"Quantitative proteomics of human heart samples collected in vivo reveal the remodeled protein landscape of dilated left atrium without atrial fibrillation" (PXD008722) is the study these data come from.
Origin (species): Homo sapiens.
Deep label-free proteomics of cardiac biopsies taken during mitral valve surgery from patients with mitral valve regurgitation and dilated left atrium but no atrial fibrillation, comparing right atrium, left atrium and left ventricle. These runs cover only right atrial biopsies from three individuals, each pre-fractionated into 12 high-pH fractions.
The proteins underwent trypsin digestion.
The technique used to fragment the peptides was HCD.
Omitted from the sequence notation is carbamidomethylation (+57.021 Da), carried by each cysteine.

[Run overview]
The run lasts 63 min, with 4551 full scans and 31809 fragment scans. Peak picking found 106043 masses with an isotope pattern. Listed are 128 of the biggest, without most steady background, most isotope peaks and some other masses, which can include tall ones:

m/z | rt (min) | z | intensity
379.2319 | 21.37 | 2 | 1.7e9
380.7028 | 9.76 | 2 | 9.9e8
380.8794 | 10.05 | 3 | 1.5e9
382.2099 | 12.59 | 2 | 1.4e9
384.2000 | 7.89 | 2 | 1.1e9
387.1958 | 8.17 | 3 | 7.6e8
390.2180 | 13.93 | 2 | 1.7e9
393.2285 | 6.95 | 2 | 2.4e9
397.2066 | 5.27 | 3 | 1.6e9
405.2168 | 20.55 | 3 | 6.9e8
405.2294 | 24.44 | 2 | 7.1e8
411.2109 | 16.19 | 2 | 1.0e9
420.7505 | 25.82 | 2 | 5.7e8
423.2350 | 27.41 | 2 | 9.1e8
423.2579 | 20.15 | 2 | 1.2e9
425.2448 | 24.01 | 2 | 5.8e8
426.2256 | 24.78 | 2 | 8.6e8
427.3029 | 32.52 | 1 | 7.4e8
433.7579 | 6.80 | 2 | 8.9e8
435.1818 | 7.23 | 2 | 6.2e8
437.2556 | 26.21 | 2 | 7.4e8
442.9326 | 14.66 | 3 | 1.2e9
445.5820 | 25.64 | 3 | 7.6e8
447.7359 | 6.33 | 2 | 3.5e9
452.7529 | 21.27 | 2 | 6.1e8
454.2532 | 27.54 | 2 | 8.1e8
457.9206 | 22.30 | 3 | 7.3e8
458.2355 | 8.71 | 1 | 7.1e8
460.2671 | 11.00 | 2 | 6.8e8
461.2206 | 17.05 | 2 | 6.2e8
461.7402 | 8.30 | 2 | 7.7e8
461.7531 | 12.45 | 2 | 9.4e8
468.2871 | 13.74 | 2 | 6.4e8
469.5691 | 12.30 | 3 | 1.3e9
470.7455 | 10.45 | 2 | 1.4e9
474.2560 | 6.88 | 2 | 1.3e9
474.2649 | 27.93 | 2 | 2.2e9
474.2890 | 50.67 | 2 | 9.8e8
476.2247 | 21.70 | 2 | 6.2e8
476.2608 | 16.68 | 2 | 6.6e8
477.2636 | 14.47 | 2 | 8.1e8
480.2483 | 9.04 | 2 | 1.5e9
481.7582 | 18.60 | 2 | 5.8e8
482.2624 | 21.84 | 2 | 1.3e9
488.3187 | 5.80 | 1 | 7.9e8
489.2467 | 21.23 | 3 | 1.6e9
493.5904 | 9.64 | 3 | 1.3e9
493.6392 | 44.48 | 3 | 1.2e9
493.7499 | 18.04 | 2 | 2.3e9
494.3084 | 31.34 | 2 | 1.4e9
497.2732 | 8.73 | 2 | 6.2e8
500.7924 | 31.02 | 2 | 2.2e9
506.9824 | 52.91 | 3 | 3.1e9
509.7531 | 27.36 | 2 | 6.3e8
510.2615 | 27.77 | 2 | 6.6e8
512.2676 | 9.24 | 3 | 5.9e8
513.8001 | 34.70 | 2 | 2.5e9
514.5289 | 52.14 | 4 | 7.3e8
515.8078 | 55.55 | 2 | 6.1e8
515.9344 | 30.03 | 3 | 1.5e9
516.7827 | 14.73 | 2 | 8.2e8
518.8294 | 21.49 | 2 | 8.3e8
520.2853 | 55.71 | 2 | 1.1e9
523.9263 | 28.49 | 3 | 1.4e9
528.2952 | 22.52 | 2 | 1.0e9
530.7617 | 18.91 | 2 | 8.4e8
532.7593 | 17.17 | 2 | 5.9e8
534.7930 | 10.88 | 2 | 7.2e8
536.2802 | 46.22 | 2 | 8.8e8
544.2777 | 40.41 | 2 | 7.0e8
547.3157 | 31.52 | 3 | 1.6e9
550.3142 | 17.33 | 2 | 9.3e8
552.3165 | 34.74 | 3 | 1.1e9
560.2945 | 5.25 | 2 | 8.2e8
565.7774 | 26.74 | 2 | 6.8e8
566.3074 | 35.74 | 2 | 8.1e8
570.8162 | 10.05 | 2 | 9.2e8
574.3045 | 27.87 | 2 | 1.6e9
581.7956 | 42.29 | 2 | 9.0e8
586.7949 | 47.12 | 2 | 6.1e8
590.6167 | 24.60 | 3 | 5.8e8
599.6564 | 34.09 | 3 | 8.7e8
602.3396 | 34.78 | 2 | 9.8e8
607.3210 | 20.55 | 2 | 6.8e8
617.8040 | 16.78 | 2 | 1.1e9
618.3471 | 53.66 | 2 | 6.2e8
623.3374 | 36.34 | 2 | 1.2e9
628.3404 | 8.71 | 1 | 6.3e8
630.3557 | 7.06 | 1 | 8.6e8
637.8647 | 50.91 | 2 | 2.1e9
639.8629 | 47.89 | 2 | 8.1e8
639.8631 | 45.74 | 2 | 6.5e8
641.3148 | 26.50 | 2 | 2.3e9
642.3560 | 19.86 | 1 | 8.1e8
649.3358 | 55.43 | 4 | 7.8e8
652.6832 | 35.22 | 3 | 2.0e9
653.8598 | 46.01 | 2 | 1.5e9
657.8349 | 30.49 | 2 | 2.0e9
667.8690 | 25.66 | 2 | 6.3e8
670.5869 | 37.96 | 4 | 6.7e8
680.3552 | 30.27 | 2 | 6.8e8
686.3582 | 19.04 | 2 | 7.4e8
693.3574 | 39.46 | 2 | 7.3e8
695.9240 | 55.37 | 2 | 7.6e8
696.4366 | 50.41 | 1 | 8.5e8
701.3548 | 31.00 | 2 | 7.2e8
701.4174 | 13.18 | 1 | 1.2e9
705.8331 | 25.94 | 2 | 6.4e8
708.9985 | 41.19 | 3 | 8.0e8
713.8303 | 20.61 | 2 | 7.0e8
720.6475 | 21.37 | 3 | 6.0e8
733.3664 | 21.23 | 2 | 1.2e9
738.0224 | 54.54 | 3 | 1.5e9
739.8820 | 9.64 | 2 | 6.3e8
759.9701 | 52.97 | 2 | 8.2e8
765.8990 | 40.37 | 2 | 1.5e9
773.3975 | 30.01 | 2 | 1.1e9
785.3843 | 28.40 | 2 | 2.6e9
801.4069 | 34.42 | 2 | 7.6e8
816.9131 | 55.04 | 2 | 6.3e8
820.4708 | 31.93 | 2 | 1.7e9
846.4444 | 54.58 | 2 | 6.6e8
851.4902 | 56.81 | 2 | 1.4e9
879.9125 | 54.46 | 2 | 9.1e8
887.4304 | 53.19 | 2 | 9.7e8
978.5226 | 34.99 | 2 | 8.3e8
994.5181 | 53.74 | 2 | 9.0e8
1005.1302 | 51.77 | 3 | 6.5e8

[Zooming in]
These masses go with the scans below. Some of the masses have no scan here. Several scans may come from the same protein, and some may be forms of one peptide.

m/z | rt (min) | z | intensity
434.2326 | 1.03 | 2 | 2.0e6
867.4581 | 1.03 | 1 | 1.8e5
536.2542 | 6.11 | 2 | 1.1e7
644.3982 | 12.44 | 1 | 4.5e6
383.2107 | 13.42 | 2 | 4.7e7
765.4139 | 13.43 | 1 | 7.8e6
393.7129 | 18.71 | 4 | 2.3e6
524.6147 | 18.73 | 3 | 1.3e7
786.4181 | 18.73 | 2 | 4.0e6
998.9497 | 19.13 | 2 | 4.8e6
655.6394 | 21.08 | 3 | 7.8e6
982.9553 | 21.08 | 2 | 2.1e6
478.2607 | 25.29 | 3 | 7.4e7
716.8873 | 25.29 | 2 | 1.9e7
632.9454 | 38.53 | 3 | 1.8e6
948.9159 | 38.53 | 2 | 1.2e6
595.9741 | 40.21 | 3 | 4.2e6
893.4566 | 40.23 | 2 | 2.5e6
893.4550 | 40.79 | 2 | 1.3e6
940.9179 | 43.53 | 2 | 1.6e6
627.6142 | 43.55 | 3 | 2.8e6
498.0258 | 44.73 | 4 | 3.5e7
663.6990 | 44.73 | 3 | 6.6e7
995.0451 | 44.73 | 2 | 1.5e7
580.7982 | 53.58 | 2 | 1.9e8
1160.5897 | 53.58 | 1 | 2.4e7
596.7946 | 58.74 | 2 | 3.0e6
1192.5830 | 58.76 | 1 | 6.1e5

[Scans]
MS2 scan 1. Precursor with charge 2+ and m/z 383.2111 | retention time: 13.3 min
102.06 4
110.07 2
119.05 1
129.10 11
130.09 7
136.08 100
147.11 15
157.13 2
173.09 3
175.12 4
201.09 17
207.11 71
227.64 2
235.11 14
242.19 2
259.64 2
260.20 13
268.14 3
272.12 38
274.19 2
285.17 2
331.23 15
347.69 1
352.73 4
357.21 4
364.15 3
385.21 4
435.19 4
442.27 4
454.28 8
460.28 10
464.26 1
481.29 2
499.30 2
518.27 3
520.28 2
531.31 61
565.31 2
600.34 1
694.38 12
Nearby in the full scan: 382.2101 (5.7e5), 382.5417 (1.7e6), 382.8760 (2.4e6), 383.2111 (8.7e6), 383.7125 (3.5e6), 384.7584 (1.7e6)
Candidate sequences:
1. AYAEALK | 99%
Matched peaks: {"E immonium": 102.06, "y1-H2O": 129.10, "y1-NH3": 130.09, "Y immonium": 136.08, "y1": 147.11, "int AE-CO": 173.09, "int AE": 201.09, "a2": 207.11, "b2": 235.11, "y2-H2O": 242.19, "y2": 260.20, "int AEA": 272.12, "y3": 331.23, "y6++": 347.69, "int YAE": 364.15, "int AEAL": 385.21, "b4": 435.19, "y4-H2O": 442.27, "y4": 460.28, "y5": 531.31, "y6": 694.38}

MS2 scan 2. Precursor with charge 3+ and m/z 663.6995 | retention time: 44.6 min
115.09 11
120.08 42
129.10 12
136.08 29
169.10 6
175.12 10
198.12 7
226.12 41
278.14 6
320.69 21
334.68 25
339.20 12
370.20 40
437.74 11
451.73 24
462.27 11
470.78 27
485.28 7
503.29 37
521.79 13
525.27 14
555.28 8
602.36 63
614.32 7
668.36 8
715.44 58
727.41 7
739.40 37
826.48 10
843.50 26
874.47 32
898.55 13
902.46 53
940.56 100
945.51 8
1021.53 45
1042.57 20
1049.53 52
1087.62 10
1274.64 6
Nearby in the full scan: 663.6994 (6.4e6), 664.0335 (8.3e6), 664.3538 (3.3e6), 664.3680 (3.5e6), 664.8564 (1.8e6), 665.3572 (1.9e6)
Candidate sequences:
1. FRHNIAYFPQIVSVAAR | 99%
Matched peaks: {"F immonium": 120.08, "Y immonium": 136.08, "y1": 175.12, "int PQ-CO": 198.12, "int PQ": 226.12, "b4++": 278.14, "b5++": 334.68, "int PQI": 339.20, "b6++": 370.20, "b7++": 451.73, "y9-NH3++": 462.27, "y9++": 470.78, "y5-H2O": 485.28, "y5": 503.29, "b8++": 525.27, "b4": 555.28, "y6": 602.36, "b5": 668.36, "y7": 715.44, "b6": 739.40, "y8-NH3": 826.48, "y8": 843.50, "a7": 874.47, "b7": 902.46, "y9": 940.56, "a8": 1021.53, "b8": 1049.53, "y10": 1087.62, "b10": 1274.64}

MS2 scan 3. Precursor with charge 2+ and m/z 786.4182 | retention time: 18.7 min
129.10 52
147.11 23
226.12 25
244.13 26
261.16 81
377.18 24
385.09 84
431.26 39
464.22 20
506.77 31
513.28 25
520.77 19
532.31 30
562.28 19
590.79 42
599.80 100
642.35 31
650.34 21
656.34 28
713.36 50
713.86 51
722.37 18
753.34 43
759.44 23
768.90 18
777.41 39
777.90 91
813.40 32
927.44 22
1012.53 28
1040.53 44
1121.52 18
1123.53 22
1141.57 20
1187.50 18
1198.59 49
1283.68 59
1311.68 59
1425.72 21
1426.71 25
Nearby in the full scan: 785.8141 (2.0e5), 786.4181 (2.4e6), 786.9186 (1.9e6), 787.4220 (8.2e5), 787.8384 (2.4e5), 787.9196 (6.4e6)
Candidate sequences:
1. LNERHYGGLTGLNK | 99%
Matched peaks: {"y1-H2O": 129.10, "y1": 147.11, "y2-NH3": 244.13, "y2": 261.16, "y4": 431.26, "b8++": 464.22, "b4": 513.28, "b9++": 520.77, "y5": 532.31, "b10-H2O++": 562.28, "b11-H2O++": 590.79, "b11++": 599.80, "b5": 650.34, "b12++": 656.34, "b13++": 713.36, "b13++ M+1": 713.86, "y8": 759.44, "precursor-H2O++": 777.41, "precursor-NH3++": 777.90, "b6": 813.40, "b8": 927.44, "a9": 1012.53, "b9": 1040.53, "b10": 1141.57, "b11": 1198.59, "a12": 1283.68, "b12": 1311.68, "b13": 1425.72}

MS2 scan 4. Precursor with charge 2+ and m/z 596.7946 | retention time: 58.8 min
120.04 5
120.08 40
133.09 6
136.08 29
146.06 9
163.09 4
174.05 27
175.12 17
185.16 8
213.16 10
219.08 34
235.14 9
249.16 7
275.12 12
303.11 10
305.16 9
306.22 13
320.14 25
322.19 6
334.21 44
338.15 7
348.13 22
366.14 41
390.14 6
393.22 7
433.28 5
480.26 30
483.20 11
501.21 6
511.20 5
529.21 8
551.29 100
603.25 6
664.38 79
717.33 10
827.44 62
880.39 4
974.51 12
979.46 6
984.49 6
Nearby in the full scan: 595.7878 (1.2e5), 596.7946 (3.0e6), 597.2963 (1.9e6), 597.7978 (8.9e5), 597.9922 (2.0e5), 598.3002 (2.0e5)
Candidate sequences:
1. W[Dioxidation]FYIASAFR | 90%
Matched peaks: {"F immonium": 120.08, "Y immonium": 136.08, "y1": 175.12, "y2-NH3": 305.16, "y2": 322.19, "a2": 338.15, "b2-H2O": 348.13, "b2": 366.14, "y3": 393.22, "y4": 480.26, "a3": 501.21, "b3-H2O": 511.20, "b3": 529.21, "y5": 551.29, "y6": 664.38, "y7": 827.44, "y8": 974.51}

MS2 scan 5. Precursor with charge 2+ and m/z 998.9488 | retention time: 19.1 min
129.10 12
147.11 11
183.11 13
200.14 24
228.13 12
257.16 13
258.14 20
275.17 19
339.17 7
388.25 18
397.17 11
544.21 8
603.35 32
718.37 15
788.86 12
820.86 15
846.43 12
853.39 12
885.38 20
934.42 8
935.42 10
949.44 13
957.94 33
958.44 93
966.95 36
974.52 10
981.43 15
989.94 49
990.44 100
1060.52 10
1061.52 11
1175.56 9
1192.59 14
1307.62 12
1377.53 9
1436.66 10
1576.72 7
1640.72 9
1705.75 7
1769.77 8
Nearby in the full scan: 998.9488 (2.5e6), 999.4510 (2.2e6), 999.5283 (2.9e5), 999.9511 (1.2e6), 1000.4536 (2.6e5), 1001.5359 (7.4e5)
Candidate sequences:
1. QVEGM[Oxidation]EDW[Dioxidation]KQDSQLQK | 90%
Matched peaks: {"y1-H2O": 129.10, "y1": 147.11, "a2": 200.14, "b2": 228.13, "y2-H2O": 257.16, "y2-NH3": 258.14, "y2": 275.17, "b3-H2O": 339.17, "y3": 388.25, "b4-NH3": 397.17, "b5-NH3": 544.21, "y5": 603.35, "y6": 718.37, "y13-CH4SO++": 788.86, "y13++": 820.86, "y7": 846.43, "y14-CH4SO++": 853.39, "y14++": 885.38, "precursor-CH4SO++": 966.95, "y8": 974.52, "precursor-H2O++": 989.94, "precursor-NH3++": 990.44, "y9-NH3": 1175.56, "y9": 1192.59, "y10": 1307.62, "b11-NH3": 1377.53, "y11": 1436.66, "y13-CH4SO": 1576.72, "y13": 1640.72, "y14": 1769.77}

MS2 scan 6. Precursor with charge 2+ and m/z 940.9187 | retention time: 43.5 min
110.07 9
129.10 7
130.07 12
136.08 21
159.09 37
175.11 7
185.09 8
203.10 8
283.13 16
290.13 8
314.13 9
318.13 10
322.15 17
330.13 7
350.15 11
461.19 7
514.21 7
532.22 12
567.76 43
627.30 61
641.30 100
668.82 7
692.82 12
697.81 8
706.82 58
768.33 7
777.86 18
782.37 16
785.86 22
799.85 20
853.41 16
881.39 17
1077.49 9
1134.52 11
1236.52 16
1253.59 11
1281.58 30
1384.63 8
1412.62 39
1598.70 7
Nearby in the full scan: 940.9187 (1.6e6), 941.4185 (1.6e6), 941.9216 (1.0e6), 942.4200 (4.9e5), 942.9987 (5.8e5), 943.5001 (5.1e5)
Candidate sequences:
1. TTEEALHASHGFMWYT | 99%
Matched peaks: {"H immonium": 110.07, "Y immonium": 136.08, "W immonium": 159.09, "a2": 175.11, "b2-H2O": 185.09, "b2": 203.10, "y2": 283.13, "int MW-CO": 290.13, "b3-H2O": 314.13, "int MW": 318.13, "int WY-CO": 322.15, "int EEA": 330.13, "int WY": 350.15, "b4": 461.19, "b5-H2O": 514.21, "b5": 532.22, "b11++": 567.76, "b6-H2O": 627.30, "b12++": 641.30, "b13-H2O++": 697.81, "b13++": 706.82, "b7": 782.37, "b14++": 799.85, "b8": 853.41, "b15++": 881.39, "b10": 1077.49, "b11": 1134.52, "y10": 1236.52, "a12": 1253.59, "b12": 1281.58, "a13": 1384.63, "b13": 1412.62, "b14": 1598.70}

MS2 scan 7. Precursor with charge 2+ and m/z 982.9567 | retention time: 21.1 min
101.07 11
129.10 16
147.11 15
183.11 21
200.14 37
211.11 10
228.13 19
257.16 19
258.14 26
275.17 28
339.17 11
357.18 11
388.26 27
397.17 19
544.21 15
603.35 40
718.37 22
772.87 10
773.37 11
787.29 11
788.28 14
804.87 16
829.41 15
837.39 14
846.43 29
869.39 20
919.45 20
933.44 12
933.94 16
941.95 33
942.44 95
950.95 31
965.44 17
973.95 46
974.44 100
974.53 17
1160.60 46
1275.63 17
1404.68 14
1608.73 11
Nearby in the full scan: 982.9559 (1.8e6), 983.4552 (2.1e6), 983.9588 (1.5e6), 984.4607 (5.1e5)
Relative to scan 5, this peptide measures about 31.98 Da lighter. Shared peaks include that scan's b2, y1, y2, y3, y5, y6, y7 and y8. Moved by the same mass, divided by the ion's charge: scan 5's y9 to 1160.60, y10 to 1275.63, y11 to 1404.68, y13 to 1608.73, y13++ to 804.87.
Candidate sequences:
1. QVEGM[Oxidation]EDWKQDSQLQK | 99%
Matched peaks: {"a1": 101.07, "y1-H2O": 129.10, "y1": 147.11, "a2": 200.14, "b2-NH3": 211.11, "b2": 228.13, "y2-H2O": 257.16, "y2-NH3": 258.14, "y2": 275.17, "b3-H2O": 339.17, "b3": 357.18, "y3": 388.26, "b4-NH3": 397.17, "b5-NH3": 544.21, "y5": 603.35, "y6": 718.37, "y13-CH4SO++": 772.87, "y13-CH4SO++ M+1": 773.37, "b7-H2O": 787.29, "b7-NH3": 788.28, "y13++": 804.87, "y7-NH3": 829.41, "y14-CH4SO++": 837.39, "y7": 846.43, "y14++": 869.39, "precursor-CH4SO++": 950.95, "precursor-H2O++": 973.95, "precursor-NH3++": 974.44, "y8": 974.53, "y9": 1160.60, "y10": 1275.63, "y11": 1404.68, "y13": 1608.73}

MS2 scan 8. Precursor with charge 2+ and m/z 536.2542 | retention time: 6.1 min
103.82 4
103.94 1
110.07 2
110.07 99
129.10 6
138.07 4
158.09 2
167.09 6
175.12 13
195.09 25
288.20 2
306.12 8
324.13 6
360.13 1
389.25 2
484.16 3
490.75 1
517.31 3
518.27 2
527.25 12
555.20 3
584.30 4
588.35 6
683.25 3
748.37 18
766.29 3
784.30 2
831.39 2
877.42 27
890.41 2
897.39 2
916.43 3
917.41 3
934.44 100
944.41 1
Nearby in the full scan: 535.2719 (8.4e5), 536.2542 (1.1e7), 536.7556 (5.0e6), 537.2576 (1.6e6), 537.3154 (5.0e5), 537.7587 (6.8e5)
Candidate sequences:
1. HGECAQTIR | 99%
Matched peaks: {"H immonium": 110.07, "y1-NH3": 158.09, "a2": 167.09, "y1": 175.12, "b2": 195.09, "y2": 288.20, "b3-H2O": 306.12, "b3": 324.13, "int CAQ": 360.13, "y3": 389.25, "b4": 484.16, "y4": 517.31, "precursor-H2O++": 527.25, "b5": 555.20, "y5": 588.35, "b6": 683.25, "y6": 748.37, "b7-H2O": 766.29, "b7": 784.30, "y7": 877.42, "b8": 897.39, "y8-H2O": 916.43, "y8-NH3": 917.41, "y8": 934.44}

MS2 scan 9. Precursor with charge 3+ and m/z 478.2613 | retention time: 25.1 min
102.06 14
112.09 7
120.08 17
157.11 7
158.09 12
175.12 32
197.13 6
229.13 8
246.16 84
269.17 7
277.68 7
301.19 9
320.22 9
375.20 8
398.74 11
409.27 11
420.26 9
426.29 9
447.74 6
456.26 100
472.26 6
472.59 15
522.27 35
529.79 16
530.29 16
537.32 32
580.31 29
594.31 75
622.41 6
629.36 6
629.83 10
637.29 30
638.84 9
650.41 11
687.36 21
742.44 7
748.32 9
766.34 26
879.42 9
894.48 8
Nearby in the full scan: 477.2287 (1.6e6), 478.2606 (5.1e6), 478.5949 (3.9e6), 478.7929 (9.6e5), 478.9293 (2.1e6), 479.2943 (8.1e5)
Candidate sequences:
1. RRLQIEDFEAR | 99%
Matched peaks: {"E immonium": 102.06, "R-NH3 immonium": 112.09, "F immonium": 120.08, "b2++": 157.11, "y1-NH3": 158.09, "y1": 175.12, "y2-NH3": 229.13, "y2": 246.16, "b4-NH3++": 269.17, "b4++": 277.68, "y3": 375.20, "b6++": 398.74, "b3-NH3": 409.27, "b3": 426.29, "b7-NH3++": 447.74, "b7++": 456.26, "precursor-H2O+++": 472.26, "precursor-NH3+++": 472.59, "y4": 522.27, "b8++": 529.79, "b4-NH3": 537.32, "b9++": 594.31, "b10++": 629.83, "y5": 637.29, "y10++": 638.84, "b5-NH3": 650.41, "y6-H2O": 748.32, "y6": 766.34, "y7": 879.42, "b7-NH3": 894.48}
Probably mixed in: ITLVSAAPGK, 2+, precursor 478.79. Ions: y3 301.19, y6 530.29, y7 629.36, y8 742.44

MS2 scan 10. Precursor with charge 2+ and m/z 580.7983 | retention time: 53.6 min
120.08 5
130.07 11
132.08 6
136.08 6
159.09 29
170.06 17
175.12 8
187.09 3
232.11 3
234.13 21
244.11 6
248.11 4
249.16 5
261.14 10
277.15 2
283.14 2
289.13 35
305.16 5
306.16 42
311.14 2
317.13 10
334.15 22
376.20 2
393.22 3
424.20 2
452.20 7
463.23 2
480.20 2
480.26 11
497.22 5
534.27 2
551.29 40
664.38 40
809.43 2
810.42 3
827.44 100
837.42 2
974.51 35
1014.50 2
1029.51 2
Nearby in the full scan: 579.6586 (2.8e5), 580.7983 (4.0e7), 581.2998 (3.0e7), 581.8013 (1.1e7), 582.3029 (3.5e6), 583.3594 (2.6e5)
Against scan 4, the neutral mass is about 31.99 Da lighter. Recurring here: scan 4's y1, y3, y4, y5, y6, y7 and y8. Moved by the same mass: that scan's b2 to 334.15, b3 to 497.22.
Candidate sequences:
1. WFYIASAFR | 99%
Matched peaks: {"F immonium": 120.08, "Y immonium": 136.08, "W immonium": 159.09, "y1": 175.12, "int YI-CO": 249.16, "int YI": 277.15, "int FY-CO": 283.14, "y2-NH3": 305.16, "a2": 306.16, "int FY": 311.14, "b2": 334.15, "y3-NH3": 376.20, "y3": 393.22, "y4-NH3": 463.23, "y4": 480.26, "b3": 497.22, "y5-NH3": 534.27, "y5": 551.29, "y6": 664.38, "y7-H2O": 809.43, "y7-NH3": 810.42, "y7": 827.44, "y8": 974.51}

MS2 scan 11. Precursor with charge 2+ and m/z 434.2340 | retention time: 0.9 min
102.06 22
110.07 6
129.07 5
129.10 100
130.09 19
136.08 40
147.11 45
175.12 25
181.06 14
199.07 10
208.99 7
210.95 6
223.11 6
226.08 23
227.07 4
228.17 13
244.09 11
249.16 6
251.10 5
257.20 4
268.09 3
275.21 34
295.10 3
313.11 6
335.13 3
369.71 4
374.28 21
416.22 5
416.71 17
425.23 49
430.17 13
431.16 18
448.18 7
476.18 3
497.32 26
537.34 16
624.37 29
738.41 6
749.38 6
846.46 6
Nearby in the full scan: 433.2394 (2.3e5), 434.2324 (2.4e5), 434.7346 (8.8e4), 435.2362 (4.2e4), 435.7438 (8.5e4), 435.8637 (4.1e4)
Candidate sequences:
1. ENSYVKK | 99%
Matched peaks: {"a1": 102.06, "y1-H2O": 129.10, "y1-NH3": 130.09, "Y immonium": 136.08, "y1": 147.11, "int SY-CO": 223.11, "b2-H2O": 226.08, "b2-NH3": 227.07, "int VK": 228.17, "b2": 244.09, "int SY": 251.10, "y2-H2O": 257.20, "y2": 275.21, "b3-H2O": 313.11, "y6++": 369.71, "y3": 374.28, "precursor-H2O++": 425.23, "b4-H2O": 476.18, "y4": 537.34, "y5": 624.37, "y6": 738.41}

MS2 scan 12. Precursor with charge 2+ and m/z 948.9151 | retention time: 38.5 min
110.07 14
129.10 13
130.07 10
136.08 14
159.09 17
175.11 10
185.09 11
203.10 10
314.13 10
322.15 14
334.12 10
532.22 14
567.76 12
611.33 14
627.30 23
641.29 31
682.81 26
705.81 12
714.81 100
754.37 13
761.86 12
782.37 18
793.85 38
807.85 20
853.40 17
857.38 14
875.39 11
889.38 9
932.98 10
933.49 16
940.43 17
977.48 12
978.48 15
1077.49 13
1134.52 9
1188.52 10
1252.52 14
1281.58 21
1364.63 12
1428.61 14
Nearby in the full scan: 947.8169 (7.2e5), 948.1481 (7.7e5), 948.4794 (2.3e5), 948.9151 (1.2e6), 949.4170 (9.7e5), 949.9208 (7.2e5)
Against scan 6, this peptide measures about 15.99 Da heavier. Shared peaks include that scan's b5, b7, b8, b10, b11, b11++, b12 and b12++. Moved by the same mass, divided by the ion's charge: scan 6's b13 to 1428.61, b13++ to 714.81, b14++ to 807.85, b15++ to 889.38, y10 to 1252.52.
Candidate sequences:
1. TTEEALHASHGFM[Oxidation]WYT | 99%
Matched peaks: {"H immonium": 110.07, "Y immonium": 136.08, "W immonium": 159.09, "a2": 175.11, "b2-H2O": 185.09, "b2": 203.10, "b3-H2O": 314.13, "int M[Oxidation]W": 334.12, "b5": 532.22, "b11++": 567.76, "b6-H2O": 627.30, "b12++": 641.29, "b13-H2O++": 705.81, "b13++": 714.81, "a7": 754.37, "b7": 782.37, "b14++": 807.85, "b8": 853.40, "b15++": 889.38, "b9": 940.43, "b10": 1077.49, "b11": 1134.52, "y10-CH4SO": 1188.52, "y10": 1252.52, "b12": 1281.58, "b13-CH4SO": 1364.63, "b13": 1428.61}

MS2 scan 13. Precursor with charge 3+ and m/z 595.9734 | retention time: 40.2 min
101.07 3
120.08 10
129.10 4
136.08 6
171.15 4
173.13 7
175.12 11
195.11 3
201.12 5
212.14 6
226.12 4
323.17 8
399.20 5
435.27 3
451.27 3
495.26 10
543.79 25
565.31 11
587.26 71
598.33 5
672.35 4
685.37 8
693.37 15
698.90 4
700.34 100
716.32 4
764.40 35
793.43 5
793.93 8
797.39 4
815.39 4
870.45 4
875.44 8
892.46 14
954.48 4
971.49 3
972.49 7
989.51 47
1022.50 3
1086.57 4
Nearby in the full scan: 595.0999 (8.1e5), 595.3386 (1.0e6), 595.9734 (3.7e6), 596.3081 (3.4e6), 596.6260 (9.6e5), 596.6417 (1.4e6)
Candidate sequences:
1. RWEDLPPQAQNYIR | 99%
Matched peaks: {"Q immonium": 101.07, "Y immonium": 136.08, "y1": 175.12, "int PP": 195.11, "int PQ": 226.12, "int PPQ": 323.17, "b6++": 399.20, "y3": 451.27, "y8++": 495.26, "y9++": 543.79, "y4": 565.31, "b4": 587.26, "a5": 672.35, "y5": 693.37, "b5": 700.34, "y6": 764.40, "b6": 797.39, "y7-NH3": 875.44, "y7": 892.46, "y8-NH3": 972.49, "y8": 989.51, "b8": 1022.50, "y9": 1086.57}

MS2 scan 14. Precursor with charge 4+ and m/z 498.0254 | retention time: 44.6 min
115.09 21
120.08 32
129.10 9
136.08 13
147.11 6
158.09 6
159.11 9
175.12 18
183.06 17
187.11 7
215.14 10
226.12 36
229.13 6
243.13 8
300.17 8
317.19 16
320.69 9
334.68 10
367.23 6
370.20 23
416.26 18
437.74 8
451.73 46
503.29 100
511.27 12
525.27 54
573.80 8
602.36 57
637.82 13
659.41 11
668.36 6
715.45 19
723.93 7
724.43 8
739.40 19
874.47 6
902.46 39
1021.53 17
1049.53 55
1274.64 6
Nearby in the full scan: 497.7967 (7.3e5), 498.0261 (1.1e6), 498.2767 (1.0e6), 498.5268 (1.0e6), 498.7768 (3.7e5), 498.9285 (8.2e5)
Same neutral mass as scan 2, in a different charge state and at about the same time. Shared peaks include that scan's b7++, b8, b8++, b10, y1, y5, y6 and y7.
Candidate sequences:
1. FRHNIAYFPQIVSVAAR | 99%
Matched peaks: {"F immonium": 120.08, "Y immonium": 136.08, "y1-NH3": 158.09, "int VS-CO": 159.11, "y1": 175.12, "int VS": 187.11, "int PQ": 226.12, "y2-NH3": 229.13, "y3-NH3": 300.17, "y3": 317.19, "b5++": 334.68, "b6++": 370.20, "y4": 416.26, "b7++": 451.73, "y5": 503.29, "b8++": 525.27, "b9++": 573.80, "y6": 602.36, "b10++": 637.82, "b5": 668.36, "y7": 715.45, "b6": 739.40, "a7": 874.47, "b7": 902.46, "a8": 1021.53, "b8": 1049.53, "b10": 1274.64}

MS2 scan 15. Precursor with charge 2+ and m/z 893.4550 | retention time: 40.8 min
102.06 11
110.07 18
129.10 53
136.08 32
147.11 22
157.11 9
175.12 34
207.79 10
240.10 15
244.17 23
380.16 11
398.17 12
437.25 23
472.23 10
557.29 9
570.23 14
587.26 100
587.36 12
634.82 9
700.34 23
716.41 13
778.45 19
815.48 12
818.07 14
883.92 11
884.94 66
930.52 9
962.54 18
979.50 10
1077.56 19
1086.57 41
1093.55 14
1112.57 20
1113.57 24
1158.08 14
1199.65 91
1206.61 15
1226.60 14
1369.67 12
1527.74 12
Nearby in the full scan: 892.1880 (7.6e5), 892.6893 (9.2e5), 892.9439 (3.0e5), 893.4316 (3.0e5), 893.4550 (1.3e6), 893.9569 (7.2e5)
Same neutral mass as scan 13, at another charge. Recurring here: that scan's b4, b5, y1 and y9.
Candidate sequences:
1. RWEDLPPQAQNYIR | 90%
Matched peaks: {"E immonium": 102.06, "Y immonium": 136.08, "y1-H2O": 157.11, "y1": 175.12, "b3": 472.23, "b4-NH3": 570.23, "b4": 587.26, "b5": 700.34, "precursor-NH3++": 884.94, "y9": 1086.57, "b9": 1093.55, "y10": 1199.65}

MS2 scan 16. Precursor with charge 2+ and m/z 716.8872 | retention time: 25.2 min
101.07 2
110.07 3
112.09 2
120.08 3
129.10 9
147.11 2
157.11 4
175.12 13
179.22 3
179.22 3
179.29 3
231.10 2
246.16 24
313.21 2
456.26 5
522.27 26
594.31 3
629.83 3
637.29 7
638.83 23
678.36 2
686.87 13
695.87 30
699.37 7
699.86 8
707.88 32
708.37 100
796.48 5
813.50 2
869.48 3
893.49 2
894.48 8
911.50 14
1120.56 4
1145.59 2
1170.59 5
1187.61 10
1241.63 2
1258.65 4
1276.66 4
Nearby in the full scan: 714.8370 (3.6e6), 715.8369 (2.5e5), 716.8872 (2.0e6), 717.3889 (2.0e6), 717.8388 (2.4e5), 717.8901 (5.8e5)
Same neutral mass as scan 9, in a different charge state and at about the same time. Recurring here: that scan's b7++, b9++, b10++, y1, y2, y4, y5 and y10++.
Candidate sequences:
1. RRLQIEDFEAR | 99%
Matched peaks: {"Q immonium": 101.07, "R-NH3 immonium": 112.09, "F immonium": 120.08, "y1-H2O": 157.11, "y1": 175.12, "y2": 246.16, "b2": 313.21, "b7++": 456.26, "y4": 522.27, "b9++": 594.31, "b10++": 629.83, "y5": 637.29, "y10++": 638.83, "precursor-H2O++": 707.88, "precursor-NH3++": 708.37, "b6": 796.48, "b7-H2O": 893.49, "b7-NH3": 894.48, "b7": 911.50, "y9": 1120.56, "b9-NH3": 1170.59, "b9": 1187.61, "b10-NH3": 1241.63, "b10": 1258.65, "y10": 1276.66}

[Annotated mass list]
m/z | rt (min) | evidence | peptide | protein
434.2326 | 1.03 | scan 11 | ENSYVKK | TMOD1
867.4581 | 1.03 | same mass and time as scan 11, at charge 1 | ENSYVKK | TMOD1
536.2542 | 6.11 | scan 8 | HGECAQTIR | PLAA
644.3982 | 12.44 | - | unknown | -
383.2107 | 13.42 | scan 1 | AYAEALK | TMOD1
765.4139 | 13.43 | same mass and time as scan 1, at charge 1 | AYAEALK | TMOD1
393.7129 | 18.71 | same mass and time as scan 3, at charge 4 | LNERHYGGLTGLNK | PGAM2 (or a close relative)
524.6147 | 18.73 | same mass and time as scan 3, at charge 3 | LNERHYGGLTGLNK | PGAM2 (or a close relative)
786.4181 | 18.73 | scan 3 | LNERHYGGLTGLNK | PGAM2 (or a close relative)
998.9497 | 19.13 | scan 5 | QVEGM[Oxidation]EDW[Dioxidation]KQDSQLQK | AZGP1
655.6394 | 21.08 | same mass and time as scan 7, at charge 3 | QVEGM[Oxidation]EDWKQDSQLQK | AZGP1
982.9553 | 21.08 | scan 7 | QVEGM[Oxidation]EDWKQDSQLQK | AZGP1
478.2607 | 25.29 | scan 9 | RRLQIEDFEAR | NDUFA13
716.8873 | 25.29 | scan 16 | RRLQIEDFEAR | NDUFA13
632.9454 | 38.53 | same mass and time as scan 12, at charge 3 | TTEEALHASHGFM[Oxidation]WYT | NDUFA13
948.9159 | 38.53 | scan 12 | TTEEALHASHGFM[Oxidation]WYT | NDUFA13
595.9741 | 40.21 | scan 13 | RWEDLPPQAQNYIR | ADSS1
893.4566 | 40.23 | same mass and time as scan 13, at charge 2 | RWEDLPPQAQNYIR | ADSS1
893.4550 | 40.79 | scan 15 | RWEDLPPQAQNYIR | ADSS1
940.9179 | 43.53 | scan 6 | TTEEALHASHGFMWYT | NDUFA13
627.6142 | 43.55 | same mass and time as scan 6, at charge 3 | TTEEALHASHGFMWYT | NDUFA13
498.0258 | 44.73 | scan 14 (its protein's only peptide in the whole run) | FRHNIAYFPQIVSVAAR | ISOC2 (rests on one peptide)
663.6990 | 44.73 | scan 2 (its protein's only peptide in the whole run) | FRHNIAYFPQIVSVAAR | ISOC2 (rests on one peptide)
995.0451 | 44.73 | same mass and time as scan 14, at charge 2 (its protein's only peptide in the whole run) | FRHNIAYFPQIVSVAAR | ISOC2 (rests on one peptide)
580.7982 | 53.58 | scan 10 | WFYIASAFR | ORM2 (or a close relative)
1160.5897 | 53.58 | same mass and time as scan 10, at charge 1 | WFYIASAFR | ORM2 (or a close relative)
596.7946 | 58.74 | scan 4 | W[Dioxidation]FYIASAFR | ORM2 (or a close relative)
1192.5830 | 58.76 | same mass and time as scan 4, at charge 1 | W[Dioxidation]FYIASAFR | ORM2 (or a close relative)

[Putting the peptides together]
- Scans 1 and 11: 2 peptides of Tropomodulin-1 (TMOD1, P28289). These scans cover residues 215-228 of its 359 residues.
- Scans 6, 9, 12 and 16: 2 peptides of NADH dehydrogenase [ubiquinone] 1 alpha subcomplex subunit 13 (NDUFA13, Q9P0J0). These scans cover residues 58-68 and 129-144 of its 144 residues.